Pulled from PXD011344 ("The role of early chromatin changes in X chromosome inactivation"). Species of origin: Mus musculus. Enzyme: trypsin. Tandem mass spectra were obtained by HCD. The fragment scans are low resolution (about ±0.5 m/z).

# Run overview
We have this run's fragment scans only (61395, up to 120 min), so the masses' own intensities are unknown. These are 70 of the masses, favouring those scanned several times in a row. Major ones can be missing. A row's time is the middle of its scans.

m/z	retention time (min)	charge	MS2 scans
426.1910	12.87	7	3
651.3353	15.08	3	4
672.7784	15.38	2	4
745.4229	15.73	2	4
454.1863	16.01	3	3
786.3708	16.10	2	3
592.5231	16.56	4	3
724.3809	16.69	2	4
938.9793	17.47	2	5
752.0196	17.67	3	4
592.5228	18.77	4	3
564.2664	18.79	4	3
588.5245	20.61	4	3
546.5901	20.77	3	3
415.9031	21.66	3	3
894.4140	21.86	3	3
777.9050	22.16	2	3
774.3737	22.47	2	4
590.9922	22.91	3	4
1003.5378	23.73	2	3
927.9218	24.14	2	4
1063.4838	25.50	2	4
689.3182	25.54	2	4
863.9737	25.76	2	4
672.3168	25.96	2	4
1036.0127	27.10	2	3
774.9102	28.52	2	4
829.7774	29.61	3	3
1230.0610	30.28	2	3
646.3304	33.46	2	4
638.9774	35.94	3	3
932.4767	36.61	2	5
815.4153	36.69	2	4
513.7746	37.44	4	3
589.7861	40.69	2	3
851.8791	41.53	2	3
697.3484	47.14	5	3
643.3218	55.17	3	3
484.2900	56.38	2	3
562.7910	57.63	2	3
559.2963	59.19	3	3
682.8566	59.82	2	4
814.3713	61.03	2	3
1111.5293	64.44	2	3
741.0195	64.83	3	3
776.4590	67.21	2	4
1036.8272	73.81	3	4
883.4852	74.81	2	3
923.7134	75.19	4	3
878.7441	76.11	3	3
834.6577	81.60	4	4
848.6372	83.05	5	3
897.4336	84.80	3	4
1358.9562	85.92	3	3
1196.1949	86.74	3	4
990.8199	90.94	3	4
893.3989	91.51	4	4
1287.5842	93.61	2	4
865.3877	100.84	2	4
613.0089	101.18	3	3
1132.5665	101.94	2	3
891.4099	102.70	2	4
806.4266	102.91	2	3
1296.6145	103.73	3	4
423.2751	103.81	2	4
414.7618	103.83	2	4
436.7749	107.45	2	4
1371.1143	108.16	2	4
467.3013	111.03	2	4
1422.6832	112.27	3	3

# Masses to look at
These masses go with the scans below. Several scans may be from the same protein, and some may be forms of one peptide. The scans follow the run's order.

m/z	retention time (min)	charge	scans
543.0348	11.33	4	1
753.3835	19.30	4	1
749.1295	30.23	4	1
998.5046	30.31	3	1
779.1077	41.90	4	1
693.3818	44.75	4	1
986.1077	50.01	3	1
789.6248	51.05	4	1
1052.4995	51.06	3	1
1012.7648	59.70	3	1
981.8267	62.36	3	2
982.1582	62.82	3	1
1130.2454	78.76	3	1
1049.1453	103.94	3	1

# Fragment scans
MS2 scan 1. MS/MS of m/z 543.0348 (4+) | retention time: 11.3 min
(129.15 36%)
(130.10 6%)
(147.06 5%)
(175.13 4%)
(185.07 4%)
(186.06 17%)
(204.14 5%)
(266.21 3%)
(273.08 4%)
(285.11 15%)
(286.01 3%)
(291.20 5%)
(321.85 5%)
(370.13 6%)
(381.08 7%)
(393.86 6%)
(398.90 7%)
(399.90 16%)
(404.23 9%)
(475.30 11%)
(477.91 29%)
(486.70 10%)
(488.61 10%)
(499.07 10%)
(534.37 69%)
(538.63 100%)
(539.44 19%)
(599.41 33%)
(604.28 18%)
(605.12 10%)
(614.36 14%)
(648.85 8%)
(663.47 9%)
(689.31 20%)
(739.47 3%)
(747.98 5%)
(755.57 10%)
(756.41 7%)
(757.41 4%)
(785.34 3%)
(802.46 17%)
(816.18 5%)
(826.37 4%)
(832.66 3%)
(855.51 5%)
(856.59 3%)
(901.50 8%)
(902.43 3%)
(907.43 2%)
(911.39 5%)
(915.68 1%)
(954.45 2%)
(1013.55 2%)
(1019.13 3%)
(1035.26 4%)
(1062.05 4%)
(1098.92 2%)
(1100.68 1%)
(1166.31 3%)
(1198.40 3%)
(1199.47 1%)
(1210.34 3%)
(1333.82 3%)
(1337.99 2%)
Interpreted peaks:
y1 +K 147.06
y2 +G 204.14
y3 +S 291.20
y4 +I 404.23
y6^2 +HT 321.85
y8 +VN 855.51
y10 +SA 1013.55
y11 +S 1100.68
y12^2 +P 599.41
y12^3 399.90
y13^2 +K 663.47
y14^3 +H 488.61
y15^3 +H 534.37
y17^3 +PN 604.28
b8^2 486.70
y1-H2O 129.15
y2-H2O 186.06
y3-H2O 273.08
y7-NH3 739.47
b6-H2O 689.31
b7-H2O 826.37
b8-H2O 954.45
b8-H2O^2 477.91
b12-H2O^2 648.85
b14-H2O^2 755.57
p-H2O^4 538.63
y8 iso1 856.59
Peptide matches: {"ETKPNHHKPSSAVNHTISGK": 0.99}
Source protein: Protein Jumonji (Jarid2, Q62315)

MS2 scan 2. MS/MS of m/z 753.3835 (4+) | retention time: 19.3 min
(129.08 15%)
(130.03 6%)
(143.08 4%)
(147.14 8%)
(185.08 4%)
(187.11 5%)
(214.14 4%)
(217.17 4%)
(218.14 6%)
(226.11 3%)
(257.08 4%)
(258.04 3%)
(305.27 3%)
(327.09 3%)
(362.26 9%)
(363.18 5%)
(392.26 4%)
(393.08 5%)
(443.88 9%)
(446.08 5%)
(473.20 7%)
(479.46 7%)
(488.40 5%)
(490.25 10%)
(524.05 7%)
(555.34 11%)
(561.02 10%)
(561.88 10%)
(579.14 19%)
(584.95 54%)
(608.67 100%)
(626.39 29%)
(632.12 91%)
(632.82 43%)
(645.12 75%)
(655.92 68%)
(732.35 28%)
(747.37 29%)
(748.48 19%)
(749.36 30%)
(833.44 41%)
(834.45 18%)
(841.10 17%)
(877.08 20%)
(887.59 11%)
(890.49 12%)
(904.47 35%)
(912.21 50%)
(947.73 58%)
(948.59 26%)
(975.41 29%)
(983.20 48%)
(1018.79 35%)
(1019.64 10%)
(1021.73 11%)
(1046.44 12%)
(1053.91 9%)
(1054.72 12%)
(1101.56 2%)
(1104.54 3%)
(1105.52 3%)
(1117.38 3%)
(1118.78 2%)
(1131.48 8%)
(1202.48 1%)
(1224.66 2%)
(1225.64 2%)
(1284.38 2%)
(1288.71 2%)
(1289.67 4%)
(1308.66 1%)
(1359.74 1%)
Interpreted peaks:
y1 +K 147.14
y2 +A 218.14
y3 +S 305.27
y4 +G 362.26
y5 +Q 490.25
y7 +NQ 732.35
y8 +T 833.44
y9 +A 904.47
y10 +A 975.41
y10^2 488.40
y11 +A 1046.44
y11^2 524.05
y12 +A 1117.38
b2 +QQ 257.08
b7 890.49
b16^3 584.95
b17^2 +A 912.21
b17^3 608.67
b18^2 +A 947.73
b18^3 632.12
b19^2 +A 983.20
b19^3 655.92
b20^2 +A 1018.79
b21^2 +A 1053.91
y1-H2O or b2^2 129.08
y19^3 or b15^3 561.02
y8 iso1 834.45
Peptide matches: {"QQAYRDKLAQQHAAAAAAAAAATNQQGSAK": 0.99}
Source protein: F-box-like/WD repeat-containing protein TBL1XR1 (Tbl1xr1, Q8BHJ5)

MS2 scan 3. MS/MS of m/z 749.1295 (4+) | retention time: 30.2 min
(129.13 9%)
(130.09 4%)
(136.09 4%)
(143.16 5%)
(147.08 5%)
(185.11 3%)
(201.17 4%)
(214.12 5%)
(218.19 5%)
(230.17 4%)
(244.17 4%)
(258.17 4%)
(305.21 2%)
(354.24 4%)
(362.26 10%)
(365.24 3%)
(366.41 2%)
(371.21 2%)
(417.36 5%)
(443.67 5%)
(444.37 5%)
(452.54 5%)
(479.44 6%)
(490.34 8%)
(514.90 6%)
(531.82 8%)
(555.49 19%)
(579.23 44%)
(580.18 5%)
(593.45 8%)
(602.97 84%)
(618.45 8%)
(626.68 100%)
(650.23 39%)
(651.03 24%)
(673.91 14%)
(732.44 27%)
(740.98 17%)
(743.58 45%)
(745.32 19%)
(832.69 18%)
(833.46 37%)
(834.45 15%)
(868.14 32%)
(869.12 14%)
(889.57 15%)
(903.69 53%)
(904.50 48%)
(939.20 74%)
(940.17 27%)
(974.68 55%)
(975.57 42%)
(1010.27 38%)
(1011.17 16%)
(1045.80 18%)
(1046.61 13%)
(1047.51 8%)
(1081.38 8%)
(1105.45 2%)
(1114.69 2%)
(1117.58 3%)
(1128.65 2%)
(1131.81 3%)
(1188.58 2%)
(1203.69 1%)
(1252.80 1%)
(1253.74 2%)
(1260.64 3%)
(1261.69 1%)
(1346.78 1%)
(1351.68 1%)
Against scan 2, this peptide measures about 17.02 Da lighter. Shared peaks include that scan's y4, y5, y7, y8, y9, y10, y11 and y12. Moved by the same mass, divided by the ion's charge: that scan's b16^3 to 579.23, b17^2 to 903.69, b17^3 to 602.97, b18^2 to 939.20, b18^3 to 626.68.
Interpreted peaks:
y1 +K 147.08
y2 +A 218.19
y3 +S 305.21
y4 +G 362.26
y5 +Q 490.34
y6 +Q 618.45
y7 +N 732.44
y8 +T 833.46
y8^2 417.36
y9 +A 904.50
y10 +A 975.57
y11 +A 1046.61
y12 +A 1117.58
y26^2 1260.64
b6 745.32
b10^2 593.45
b15^2 832.69
b16^2 +A 868.14
b16^3 579.23
b17^2 +A 903.69
b17^3 602.97
b18^2 +A 939.20
b18^3 626.68
b19^2 +A 974.68
b19^3 650.23
b20^2 +A 1010.27
b20^3 673.91
b21^2 +A 1045.80
b22^2 +A 1081.38
b23^2 +T 1131.81
y1-H2O 129.13
y2-NH3 201.17
immonium Y 136.09
y8 iso1 834.45
y11 iso1 1047.51
Peptide matches: {"(pyro)-QQAYRDKLAQQHAAAAAAAAAATNQQGSAK": 0.99}
Source protein: F-box-like/WD repeat-containing protein TBL1XR1 (Tbl1xr1, Q8BHJ5)

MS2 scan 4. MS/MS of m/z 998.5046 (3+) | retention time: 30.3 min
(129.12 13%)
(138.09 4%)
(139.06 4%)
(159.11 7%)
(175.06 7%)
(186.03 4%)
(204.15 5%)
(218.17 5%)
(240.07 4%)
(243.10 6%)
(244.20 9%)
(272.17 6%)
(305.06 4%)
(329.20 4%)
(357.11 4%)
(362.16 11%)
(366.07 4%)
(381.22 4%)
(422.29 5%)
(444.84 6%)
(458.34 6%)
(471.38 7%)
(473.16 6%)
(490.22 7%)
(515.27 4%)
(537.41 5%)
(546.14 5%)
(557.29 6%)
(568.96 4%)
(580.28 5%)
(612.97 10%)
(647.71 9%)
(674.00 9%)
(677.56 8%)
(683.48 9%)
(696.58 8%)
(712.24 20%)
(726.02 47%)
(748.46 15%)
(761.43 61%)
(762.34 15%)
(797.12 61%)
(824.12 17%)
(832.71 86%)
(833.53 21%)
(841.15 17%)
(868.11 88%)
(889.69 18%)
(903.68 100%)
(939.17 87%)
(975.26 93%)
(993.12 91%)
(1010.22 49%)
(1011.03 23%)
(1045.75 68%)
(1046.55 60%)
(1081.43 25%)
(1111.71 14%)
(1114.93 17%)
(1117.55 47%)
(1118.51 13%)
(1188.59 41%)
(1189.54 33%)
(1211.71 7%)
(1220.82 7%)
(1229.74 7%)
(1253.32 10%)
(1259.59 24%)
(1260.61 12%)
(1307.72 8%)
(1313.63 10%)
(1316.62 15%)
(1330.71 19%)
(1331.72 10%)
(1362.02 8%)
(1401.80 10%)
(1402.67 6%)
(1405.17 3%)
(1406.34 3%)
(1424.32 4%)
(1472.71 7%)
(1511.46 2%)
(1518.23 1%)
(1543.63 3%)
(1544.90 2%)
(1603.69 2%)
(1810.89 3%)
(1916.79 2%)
Same neutral mass as scan 3, at another charge and at about the same time. Recurring here: that scan's b21^2, b22^2, y2, y3, y4, y5, y11 and y12.
Interpreted peaks:
y2 +AK 218.17
y3 +S 305.06
y4 +G 362.16
y5 +Q 490.22
y11 1046.55
y12 +A 1117.55
y13 +A 1188.59
y14 +A 1259.59
y15 +A 1330.71
y16 +A 1401.80
y17 +A 1472.71
y19^2 +HA 841.15
b2 +(pyro)-QQ 240.07
b11 1313.63
b12^2 +H 726.02
b13^2 +A 761.43
b14^2 +A 797.12
b15^2 +A 832.71
b16^2 +A 868.11
b17^2 +A 903.68
b18^2 +A 939.17
b20^2 +AA 1010.22
b20^3 674.00
b21^2 +A 1045.75
b22^2 +A 1081.43
b26^2 1316.62
b29^2 +GSA 1424.32
y1-H2O 129.12
y5-NH3 473.16
b26-H2O^2 1307.72
y12 iso1 1118.51
y13 iso1 1189.54
y15 iso1 1331.72
y16 iso1 1402.67
Peptide matches: {"(pyro)-QQAYRDKLAQQHAAAAAAAAAATNQQGSAK": 0.98}
Source protein: F-box-like/WD repeat-containing protein TBL1XR1 (Tbl1xr1, Q8BHJ5)

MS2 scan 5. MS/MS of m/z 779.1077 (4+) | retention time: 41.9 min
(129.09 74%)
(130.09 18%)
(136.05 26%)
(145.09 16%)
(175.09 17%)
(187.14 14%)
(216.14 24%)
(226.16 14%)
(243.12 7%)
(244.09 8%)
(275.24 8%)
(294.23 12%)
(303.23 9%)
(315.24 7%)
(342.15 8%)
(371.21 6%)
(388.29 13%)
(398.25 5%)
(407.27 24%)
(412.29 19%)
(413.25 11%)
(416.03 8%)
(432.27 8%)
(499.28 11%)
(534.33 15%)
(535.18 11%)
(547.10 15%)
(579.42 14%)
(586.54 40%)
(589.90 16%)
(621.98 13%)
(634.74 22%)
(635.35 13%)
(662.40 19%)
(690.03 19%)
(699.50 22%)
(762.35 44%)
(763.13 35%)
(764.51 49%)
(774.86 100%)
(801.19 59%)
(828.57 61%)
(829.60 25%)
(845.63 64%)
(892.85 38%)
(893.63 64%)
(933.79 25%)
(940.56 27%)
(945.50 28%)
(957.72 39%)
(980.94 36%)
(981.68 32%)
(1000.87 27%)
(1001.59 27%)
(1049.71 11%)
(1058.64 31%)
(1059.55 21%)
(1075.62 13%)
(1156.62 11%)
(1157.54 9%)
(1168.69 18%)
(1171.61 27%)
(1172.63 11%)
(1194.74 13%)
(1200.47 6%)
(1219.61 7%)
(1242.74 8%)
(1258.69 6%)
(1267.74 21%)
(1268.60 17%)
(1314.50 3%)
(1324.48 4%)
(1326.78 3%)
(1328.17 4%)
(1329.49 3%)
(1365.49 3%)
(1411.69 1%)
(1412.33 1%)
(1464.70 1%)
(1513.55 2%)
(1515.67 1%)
Interpreted peaks:
y1 +R 175.09
y2 +K 303.23
y3 +E 432.27
y4 +D 547.10
y10^2 634.74
y11^2 +E 699.50
y13^2 +EE 828.57
y14^2 +E 892.85
y16^2 +SE 1000.87
y17^2 +D 1058.64
y19^2 +GY 1168.69
y21^2 +PT 1267.74
y21^3 845.63
y22^2 +L 1324.48
y25^3 +PPV 980.94
b6 579.42
y21-H2O^2 1258.69
a2 145.09
a12 1171.61
y15^2 or b18-H2O^2 957.72
immonium Y 136.05
Peptide matches: {"TAPPVLPTGYDSEEEEESRPMSYDEKR at M+1": 0.99}
Source protein: Bromodomain-containing protein 2 (Brd2, Q7JJ13)

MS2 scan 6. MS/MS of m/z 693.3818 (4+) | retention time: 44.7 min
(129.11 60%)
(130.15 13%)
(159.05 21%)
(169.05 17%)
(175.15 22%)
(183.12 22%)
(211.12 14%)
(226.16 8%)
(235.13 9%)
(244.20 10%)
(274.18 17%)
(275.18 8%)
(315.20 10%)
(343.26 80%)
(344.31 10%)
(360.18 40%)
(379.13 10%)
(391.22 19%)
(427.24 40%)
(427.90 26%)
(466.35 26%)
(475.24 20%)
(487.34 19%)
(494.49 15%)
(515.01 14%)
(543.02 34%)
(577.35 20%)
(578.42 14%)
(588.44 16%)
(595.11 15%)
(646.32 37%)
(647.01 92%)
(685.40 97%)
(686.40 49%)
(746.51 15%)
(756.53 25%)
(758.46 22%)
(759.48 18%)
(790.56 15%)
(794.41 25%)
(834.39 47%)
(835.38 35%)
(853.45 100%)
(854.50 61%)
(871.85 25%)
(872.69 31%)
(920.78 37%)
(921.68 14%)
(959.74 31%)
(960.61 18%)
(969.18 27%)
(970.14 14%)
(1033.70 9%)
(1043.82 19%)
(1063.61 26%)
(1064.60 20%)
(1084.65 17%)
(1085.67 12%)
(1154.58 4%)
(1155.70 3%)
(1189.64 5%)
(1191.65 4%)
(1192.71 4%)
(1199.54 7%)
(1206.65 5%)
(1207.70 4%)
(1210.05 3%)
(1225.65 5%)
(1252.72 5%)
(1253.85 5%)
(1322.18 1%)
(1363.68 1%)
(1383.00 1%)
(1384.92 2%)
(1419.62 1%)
Interpreted peaks:
y1 +R 175.15
y3 +GQ 360.18
y4 +D 475.24
y5 +L 588.44
y6 +P 685.40
y7 +A 756.53
y8 +P 853.45
y8^2 427.24
y10 +PL 1063.61
y11 +K 1191.65
y16^2 871.85
y17^2 +P 920.78
y18^2 +P 969.18
y19^2 +E 1033.70
y21^3 +WQ 794.41
b3 +FDK 391.22
b4 +W 577.35
b6 +QE 834.39
b7^2 +P 466.35
b8^2 +P 515.01
b12^3 494.49
b13^2 +V 790.56
b16^2 +KPL 959.74
b18^2 +PA 1043.82
b22-H2O^2 1225.65
a2 235.13
y12^2 or y18^3 646.32
immonium W 159.05
y6 iso1 686.40
y10 iso1 1064.60
y11 iso1 1192.71
Peptide matches: {"FDKWQEPPPVKQVKPLPAPLDGQR": 0.99}
Source protein: U4/U6 small nuclear ribonucleoprotein Prp31 (Prpf31, Q8CCF0)

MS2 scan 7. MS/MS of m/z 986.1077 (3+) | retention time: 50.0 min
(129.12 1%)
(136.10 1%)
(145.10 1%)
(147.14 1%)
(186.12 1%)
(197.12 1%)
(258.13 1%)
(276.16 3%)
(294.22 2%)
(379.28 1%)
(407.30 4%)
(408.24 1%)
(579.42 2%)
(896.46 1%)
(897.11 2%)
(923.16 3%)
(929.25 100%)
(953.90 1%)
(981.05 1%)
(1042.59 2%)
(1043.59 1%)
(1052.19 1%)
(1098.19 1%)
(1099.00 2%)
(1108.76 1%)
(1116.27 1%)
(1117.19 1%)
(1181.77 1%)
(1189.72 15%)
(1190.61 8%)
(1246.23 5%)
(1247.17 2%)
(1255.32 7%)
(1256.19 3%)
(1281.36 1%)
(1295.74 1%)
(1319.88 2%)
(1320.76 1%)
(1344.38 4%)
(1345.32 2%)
Interpreted peaks:
y2 +EK 276.16
y20^2 1189.72
y21^2 +L 1246.23
y23^2 +PV 1344.38
Peptide matches: {"TAPPVLPTGYDSEEEEESRPMSYDEK": 0.90}
Source protein: Bromodomain-containing protein 2 (Brd2, Q7JJ13)

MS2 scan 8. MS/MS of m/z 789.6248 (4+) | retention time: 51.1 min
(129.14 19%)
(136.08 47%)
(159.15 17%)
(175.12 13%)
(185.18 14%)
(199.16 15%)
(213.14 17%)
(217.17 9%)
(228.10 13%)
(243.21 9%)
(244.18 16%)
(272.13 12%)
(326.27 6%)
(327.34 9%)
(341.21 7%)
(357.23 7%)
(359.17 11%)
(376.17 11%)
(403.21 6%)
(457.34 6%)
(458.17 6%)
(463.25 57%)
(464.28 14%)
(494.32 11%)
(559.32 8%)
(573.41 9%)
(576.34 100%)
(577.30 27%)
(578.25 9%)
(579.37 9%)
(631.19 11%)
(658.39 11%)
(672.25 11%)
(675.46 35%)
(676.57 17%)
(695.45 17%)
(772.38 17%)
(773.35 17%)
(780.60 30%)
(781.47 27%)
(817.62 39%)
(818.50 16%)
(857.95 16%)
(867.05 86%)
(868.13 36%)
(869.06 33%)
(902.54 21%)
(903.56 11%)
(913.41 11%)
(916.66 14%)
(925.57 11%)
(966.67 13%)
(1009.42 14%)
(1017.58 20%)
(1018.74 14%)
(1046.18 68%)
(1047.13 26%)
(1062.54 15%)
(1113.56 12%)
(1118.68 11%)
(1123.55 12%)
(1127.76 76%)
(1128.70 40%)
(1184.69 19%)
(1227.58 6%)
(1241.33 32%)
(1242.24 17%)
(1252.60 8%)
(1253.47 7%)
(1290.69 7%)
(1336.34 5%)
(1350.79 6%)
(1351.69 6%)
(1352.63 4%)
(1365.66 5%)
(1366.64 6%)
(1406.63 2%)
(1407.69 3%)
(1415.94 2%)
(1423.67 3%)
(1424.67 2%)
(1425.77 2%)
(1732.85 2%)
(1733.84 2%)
Interpreted peaks:
y1 +R 175.12
y3 +NS 376.17
y4 +S 463.25
y5 +L 576.34
y6 +V 675.46
y8 +LN 902.54
y13 1423.67
b2^2 +KK 129.14
b5^2 +PST 272.13
b12^2 631.19
b13^2 +E 695.45
b15^2 +ED 817.62
b16 +V 1732.85
b16^2 867.05
b19^2 +PTC 1017.58
b20^2 +G 1046.18
b21^2 +Y 1127.76
b23^2 +LN 1241.33
b24^2 +V 1290.69
y2-H2O 244.18
y3-NH3 359.17
y5-NH3 559.32
y6-NH3 658.39
y7-NH3 772.38
y13-NH3 1406.63
b16-H2O^2 857.95
b21-H2O^2 1118.68
a3 326.27
immonium Y 136.08
y4 iso1 464.28
y5 iso1 577.30
y6 iso1 676.57
y8 iso1 903.56
y13 iso1 1424.67
b16 iso1 1733.84
Peptide matches: {"KKPSTDEQTSSAEEDVPTCGYLNVLSNSR": 0.99}
Source protein: Actin filament-associated protein 1 (Afap1, Q80YS6)

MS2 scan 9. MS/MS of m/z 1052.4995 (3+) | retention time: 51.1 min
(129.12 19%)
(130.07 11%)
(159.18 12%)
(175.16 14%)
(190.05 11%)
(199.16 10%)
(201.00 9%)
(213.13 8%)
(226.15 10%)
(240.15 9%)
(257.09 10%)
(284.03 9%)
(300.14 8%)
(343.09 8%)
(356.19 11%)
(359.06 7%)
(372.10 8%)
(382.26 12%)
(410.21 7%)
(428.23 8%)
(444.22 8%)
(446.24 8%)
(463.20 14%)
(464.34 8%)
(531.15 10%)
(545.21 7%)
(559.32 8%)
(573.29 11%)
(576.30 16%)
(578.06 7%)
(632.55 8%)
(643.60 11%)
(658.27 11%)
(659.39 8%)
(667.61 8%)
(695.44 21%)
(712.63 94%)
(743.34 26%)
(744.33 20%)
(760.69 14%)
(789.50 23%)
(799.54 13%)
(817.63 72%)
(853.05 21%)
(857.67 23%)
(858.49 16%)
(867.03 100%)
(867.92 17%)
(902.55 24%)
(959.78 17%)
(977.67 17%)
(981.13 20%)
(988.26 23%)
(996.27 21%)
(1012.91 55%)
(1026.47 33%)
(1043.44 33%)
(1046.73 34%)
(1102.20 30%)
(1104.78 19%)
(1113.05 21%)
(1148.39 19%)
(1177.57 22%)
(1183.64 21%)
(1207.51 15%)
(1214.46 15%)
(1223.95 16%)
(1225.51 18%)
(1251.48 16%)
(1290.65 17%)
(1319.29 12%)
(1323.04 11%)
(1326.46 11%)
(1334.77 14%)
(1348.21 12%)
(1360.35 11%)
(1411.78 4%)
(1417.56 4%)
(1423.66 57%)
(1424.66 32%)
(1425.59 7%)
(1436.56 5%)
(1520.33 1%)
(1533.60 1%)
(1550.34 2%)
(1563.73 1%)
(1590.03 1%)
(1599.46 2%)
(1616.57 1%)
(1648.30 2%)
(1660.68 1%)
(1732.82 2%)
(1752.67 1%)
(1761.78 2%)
The same neutral mass as scan 8, in a different charge state and at about the same time. Shared peaks include that scan's b16, b16^2, b24^2, y1, y4, y5, y8 and y13.
Interpreted peaks:
y1 +R 175.16
y4 +SNS 463.20
y5 +L 576.30
y7 +NV 789.50
y8 +L 902.55
y11 +CGY 1225.51
y12 +T 1326.46
y13 +P 1423.66
y13^2 712.63
b2 +KK 257.09
b2^2 129.12
b13^2 695.44
b15^2 +ED 817.63
b15^3 545.21
b16 +V 1732.82
b16^2 867.03
b24^2 1290.65
y3-NH3 359.06
y4-NH3 446.24
y5-NH3 559.32
y6-NH3 658.27
y11-H2O 1207.51
b2-NH3 240.15
p-H2O^3 1046.73
y13 iso1 1424.66
Peptide matches: {"KKPSTDEQTSSAEEDVPTCGYLNVLSNSR": 0.90}
Source protein: Actin filament-associated protein 1 (Afap1, Q80YS6)

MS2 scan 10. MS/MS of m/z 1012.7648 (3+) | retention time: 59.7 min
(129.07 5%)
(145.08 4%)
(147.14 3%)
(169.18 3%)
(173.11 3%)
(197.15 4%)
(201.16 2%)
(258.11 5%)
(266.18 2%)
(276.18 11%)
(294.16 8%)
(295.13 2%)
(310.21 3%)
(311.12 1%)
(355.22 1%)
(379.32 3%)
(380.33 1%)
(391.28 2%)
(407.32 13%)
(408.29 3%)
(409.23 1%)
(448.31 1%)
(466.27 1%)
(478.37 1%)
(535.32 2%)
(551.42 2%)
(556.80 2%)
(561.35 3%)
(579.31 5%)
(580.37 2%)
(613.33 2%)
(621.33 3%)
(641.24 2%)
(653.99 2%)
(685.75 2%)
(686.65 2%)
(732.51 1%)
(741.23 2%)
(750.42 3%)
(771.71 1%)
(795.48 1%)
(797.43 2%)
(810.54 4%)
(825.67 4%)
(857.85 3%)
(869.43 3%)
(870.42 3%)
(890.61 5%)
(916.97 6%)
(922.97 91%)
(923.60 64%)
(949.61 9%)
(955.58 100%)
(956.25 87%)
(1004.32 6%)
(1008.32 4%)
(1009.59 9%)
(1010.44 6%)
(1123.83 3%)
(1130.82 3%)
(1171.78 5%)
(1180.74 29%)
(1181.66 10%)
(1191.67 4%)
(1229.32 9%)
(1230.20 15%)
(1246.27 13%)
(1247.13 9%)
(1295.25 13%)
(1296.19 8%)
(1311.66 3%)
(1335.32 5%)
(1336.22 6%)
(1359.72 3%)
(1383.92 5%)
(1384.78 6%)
Interpreted peaks:
y1 +K 147.14
y2 +E 276.18
y3 +D 391.28
y7 869.43
y10^2 +ESR 621.33
y12^2 +EE 750.42
y15^2 +SEE 922.97
y19^2 1180.74
y20^2 +P 1229.32
y21^3 +L 857.85
y24^3 +PPV 955.58
b2 +TA 173.11
b6 579.31
y1-H2O 129.07
y2-H2O 258.11
y14-H2O^2 870.42
y24-H2O^3 949.61
b6-H2O 561.35
a2 145.08
b6 iso1 580.37
Peptide matches: {"TAPPVLPTGY(ph)DSEEEEESRPMSYDEK": 0.70, "TAPPVLPT(ph)GYDSEEEEESRPMSYDEK": 0.15}
The doubt is over which residue is modified.
Source protein: Bromodomain-containing protein 2 (Brd2, Q7JJ13)

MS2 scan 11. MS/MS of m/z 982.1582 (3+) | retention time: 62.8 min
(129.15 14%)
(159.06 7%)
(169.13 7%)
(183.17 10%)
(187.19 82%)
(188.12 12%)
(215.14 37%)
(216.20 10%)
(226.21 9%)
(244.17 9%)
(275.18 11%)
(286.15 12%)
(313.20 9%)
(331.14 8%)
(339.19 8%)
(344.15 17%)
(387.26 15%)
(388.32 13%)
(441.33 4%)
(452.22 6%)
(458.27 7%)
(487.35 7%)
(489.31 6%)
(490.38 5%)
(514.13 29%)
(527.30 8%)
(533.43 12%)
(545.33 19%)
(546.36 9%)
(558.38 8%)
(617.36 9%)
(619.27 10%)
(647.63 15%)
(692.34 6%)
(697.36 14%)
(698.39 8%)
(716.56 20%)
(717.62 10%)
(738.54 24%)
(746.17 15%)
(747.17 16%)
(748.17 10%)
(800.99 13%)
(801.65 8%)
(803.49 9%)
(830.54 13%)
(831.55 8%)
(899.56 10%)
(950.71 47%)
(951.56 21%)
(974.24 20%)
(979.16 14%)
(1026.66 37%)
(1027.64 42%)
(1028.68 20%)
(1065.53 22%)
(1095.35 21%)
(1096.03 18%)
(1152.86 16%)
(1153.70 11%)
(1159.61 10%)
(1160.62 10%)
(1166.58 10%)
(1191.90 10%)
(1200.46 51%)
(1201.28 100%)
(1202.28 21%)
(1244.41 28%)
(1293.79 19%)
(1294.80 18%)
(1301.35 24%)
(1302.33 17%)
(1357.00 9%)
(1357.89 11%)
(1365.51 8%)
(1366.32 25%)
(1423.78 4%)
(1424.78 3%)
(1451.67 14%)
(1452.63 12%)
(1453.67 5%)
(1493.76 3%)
Interpreted peaks:
y2 +KK 275.18
y3 +L 388.32
y4 +V 487.35
y4^2 244.17
y5 +A 558.38
y7 +SA 716.56
y8 +N(deam) 831.55
y10 +PV 1027.64
y13 +GPL 1294.80
y14 +E 1423.78
y18^2 899.56
y22^2 1096.03
y24^2 +PI 1200.46
y24^3 800.99
y25^2 +S 1244.41
y26^2 +N 1301.35
b2 +TL 215.14
b3 +E 344.15
b4 +N 458.27
b5 +S 545.33
y1-H2O 129.15
b4-NH3 441.33
b5-H2O 527.30
b19-H2O^2 950.71
a2 187.19
b5 iso1 546.36
y7 iso1 717.62
y10 iso1 1028.68
y14 iso1 1424.78
Peptide matches: {"TLENSPISSCDTSDAEGPLPVN(deam)SAAVLKK": 0.80, "TLENSPISSCDTSDAEGPLPVNSAAVLKK at M+1": 0.05, "something unlisted": 0.15}
Either deamidation, or the instrument picked a heavier isotope.
Source protein: Actin filament-associated protein 1 (Afap1, Q80YS6)

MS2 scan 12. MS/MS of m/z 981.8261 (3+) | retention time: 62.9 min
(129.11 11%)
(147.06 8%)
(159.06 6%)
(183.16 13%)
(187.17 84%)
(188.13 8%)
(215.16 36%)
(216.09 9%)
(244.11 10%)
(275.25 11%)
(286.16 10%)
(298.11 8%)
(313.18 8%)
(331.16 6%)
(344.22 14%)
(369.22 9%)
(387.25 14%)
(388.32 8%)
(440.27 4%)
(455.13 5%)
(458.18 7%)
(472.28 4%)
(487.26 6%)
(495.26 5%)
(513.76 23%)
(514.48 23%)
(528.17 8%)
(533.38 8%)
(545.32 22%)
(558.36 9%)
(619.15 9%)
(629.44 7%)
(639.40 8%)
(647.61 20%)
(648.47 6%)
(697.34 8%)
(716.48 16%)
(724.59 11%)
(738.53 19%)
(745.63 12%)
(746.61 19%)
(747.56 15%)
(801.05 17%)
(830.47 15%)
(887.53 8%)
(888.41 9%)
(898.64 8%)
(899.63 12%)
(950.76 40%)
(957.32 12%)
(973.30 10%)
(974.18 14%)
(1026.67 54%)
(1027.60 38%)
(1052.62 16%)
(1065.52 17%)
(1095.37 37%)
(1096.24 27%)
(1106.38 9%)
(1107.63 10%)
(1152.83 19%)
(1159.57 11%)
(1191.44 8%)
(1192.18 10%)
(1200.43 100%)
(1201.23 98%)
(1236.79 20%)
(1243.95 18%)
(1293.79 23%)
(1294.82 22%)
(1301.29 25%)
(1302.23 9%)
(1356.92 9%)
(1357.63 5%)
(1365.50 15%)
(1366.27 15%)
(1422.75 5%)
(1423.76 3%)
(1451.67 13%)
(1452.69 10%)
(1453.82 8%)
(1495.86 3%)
Interpreted peaks:
y1 +K 147.06
y2 +K 275.25
y3 +L 388.32
y4 +V 487.26
y5 +A 558.36
y6 +A 629.44
y7 +S 716.48
y8 +N 830.47
y10 +PV 1026.67
y12 +PL 1236.79
y12^2 619.15
y13 +G 1293.79
y13^2 647.61
y14 +E 1422.75
y22^2 1095.37
y24^2 +PI 1200.43
y25^2 +S 1243.95
y27^2 +EN 1365.50
b2 +TL 215.16
b3 +E 344.22
b4 +N 458.18
b5 +S 545.32
y1-H2O 129.11
b4-H2O 440.27
b5-NH3 528.17
b19-H2O^2 950.76
a2 187.17
y10 iso1 1027.60
y13 iso1 1294.82
y14 iso1 1423.76
Peptide matches: {"TLENSPISSCDTSDAEGPLPVNSAAVLKK": 0.99}
Source protein: Actin filament-associated protein 1 (Afap1, Q80YS6)

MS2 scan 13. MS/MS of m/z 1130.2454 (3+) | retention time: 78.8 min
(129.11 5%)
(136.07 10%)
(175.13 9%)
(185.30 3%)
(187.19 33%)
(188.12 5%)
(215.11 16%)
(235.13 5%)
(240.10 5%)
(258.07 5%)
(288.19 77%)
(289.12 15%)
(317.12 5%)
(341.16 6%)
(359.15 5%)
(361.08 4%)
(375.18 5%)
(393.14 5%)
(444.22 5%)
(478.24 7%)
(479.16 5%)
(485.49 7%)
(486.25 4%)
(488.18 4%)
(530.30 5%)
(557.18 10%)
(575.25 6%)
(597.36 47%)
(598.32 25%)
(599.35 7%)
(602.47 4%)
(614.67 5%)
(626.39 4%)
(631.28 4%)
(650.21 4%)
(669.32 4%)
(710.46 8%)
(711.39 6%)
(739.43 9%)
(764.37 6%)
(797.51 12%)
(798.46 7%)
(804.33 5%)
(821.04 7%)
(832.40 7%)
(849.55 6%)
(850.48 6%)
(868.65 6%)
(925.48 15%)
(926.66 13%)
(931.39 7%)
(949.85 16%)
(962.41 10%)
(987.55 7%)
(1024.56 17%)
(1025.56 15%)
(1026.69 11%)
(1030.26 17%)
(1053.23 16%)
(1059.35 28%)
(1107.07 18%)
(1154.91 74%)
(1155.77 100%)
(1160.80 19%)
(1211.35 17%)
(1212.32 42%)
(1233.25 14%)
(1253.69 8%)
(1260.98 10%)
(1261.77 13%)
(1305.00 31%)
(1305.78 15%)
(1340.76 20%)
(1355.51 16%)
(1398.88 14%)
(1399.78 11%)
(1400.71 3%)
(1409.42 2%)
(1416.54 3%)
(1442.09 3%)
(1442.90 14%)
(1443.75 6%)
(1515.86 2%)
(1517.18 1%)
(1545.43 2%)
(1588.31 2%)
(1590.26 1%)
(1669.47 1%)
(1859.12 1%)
Interpreted peaks:
y1 +R 175.13
y2 +L 288.19
y5 +PPD 597.36
y6 +L 710.46
y7 +S 797.51
y9 +VQ(deam) 1025.56
y11 +DI 1253.69
y12 +S 1340.76
y13^2 +H 739.43
y14^2 +Y 821.04
y17^2 +GYI 987.55
y20^2 +PHT 1154.91
y22^2 +VL 1260.98
y23^2 +S 1305.00
y24^2 +T 1355.51
y25^2 +S 1398.88
y26^2 +S 1442.09
b2 +TL 215.11
b4 +SG 359.15
b4-H2O 341.16
b5-H2O 488.18
b6-H2O 575.25
a2 187.19
a5 478.24
immonium Y 136.07
y7 iso1 798.46
y9 iso1 1026.69
Peptide matches: {"TLSGFSSTSVLPHTGYIYHSDIVQ(deam)SLPPDLR": 0.90}
Source protein: U4/U6 small nuclear ribonucleoprotein Prp31 (Prpf31, Q8CCF0)

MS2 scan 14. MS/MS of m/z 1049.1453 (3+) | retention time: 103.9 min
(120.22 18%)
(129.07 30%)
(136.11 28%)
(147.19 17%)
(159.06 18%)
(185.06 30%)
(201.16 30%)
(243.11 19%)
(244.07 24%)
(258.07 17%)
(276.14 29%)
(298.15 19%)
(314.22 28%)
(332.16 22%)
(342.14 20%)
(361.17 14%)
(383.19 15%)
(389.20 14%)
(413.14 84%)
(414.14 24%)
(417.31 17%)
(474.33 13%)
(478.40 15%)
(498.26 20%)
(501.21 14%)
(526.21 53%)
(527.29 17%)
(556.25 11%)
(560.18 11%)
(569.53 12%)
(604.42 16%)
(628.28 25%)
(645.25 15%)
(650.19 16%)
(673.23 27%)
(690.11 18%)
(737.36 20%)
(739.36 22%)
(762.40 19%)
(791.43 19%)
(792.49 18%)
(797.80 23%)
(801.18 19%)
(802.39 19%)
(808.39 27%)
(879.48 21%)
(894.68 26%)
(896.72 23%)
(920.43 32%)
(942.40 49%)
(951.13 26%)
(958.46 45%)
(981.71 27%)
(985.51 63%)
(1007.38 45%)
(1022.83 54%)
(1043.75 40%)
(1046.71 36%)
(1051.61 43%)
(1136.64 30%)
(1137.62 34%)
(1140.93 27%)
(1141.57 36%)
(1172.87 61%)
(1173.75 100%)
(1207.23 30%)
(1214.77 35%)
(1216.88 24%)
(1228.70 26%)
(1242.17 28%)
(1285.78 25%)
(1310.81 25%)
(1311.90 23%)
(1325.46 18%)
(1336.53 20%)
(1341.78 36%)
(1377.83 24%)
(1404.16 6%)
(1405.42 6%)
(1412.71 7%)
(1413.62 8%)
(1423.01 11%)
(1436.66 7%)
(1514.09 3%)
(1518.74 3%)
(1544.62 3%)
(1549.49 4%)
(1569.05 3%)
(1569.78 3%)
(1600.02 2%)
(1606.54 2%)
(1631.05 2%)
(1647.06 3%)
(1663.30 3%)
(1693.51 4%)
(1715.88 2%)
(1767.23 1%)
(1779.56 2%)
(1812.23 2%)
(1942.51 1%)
Interpreted peaks: no ion series assigned
Peptide matches: unknown

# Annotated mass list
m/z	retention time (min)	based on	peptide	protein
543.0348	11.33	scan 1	ETKPNHHKPSSAVNHTISGK	Jarid2
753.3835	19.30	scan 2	QQAYRDKLAQQHAAAAAAAAAATNQQGSAK	Tbl1xr1
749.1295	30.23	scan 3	(pyro)-QQAYRDKLAQQHAAAAAAAAAATNQQGSAK	Tbl1xr1
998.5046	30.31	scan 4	(pyro)-QQAYRDKLAQQHAAAAAAAAAATNQQGSAK	Tbl1xr1
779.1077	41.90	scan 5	TAPPVLPTGYDSEEEEESRPMSYDEKR at M+1	Brd2
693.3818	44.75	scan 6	FDKWQEPPPVKQVKPLPAPLDGQR	Prpf31
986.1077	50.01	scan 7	TAPPVLPTGYDSEEEEESRPMSYDEK	Brd2
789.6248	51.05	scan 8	KKPSTDEQTSSAEEDVPTCGYLNVLSNSR	Afap1
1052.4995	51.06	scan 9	KKPSTDEQTSSAEEDVPTCGYLNVLSNSR	Afap1
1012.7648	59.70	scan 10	TAPPVLPTGY(ph)DSEEEEESRPMSYDEK (site uncertain)	Brd2
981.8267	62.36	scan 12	TLENSPISSCDTSDAEGPLPVNSAAVLKK	Afap1
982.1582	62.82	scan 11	TLENSPISSCDTSDAEGPLPVN(deam)SAAVLKK (uncertain)	Afap1
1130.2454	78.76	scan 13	TLSGFSSTSVLPHTGYIYHSDIVQ(deam)SLPPDLR	Prpf31
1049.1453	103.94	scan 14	no label	-

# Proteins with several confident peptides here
- Scans 5, 7 and 10: 2 peptides of Bromodomain-containing protein 2 (Brd2, Q7JJ13). These scans cover residues 620-646 of its 798 residues.
- Scans 6 and 13: 2 peptides of U4/U6 small nuclear ribonucleoprotein Prp31 (Prpf31, Q8CCF0). These scans cover residues 258-288 and 328-351 of its 499 residues.
- Scans 8, 9, 11 and 12: 2 peptides of Actin filament-associated protein 1 (Afap1, Q80YS6). These scans cover residues 334-362 and 676-704 of its 731 residues.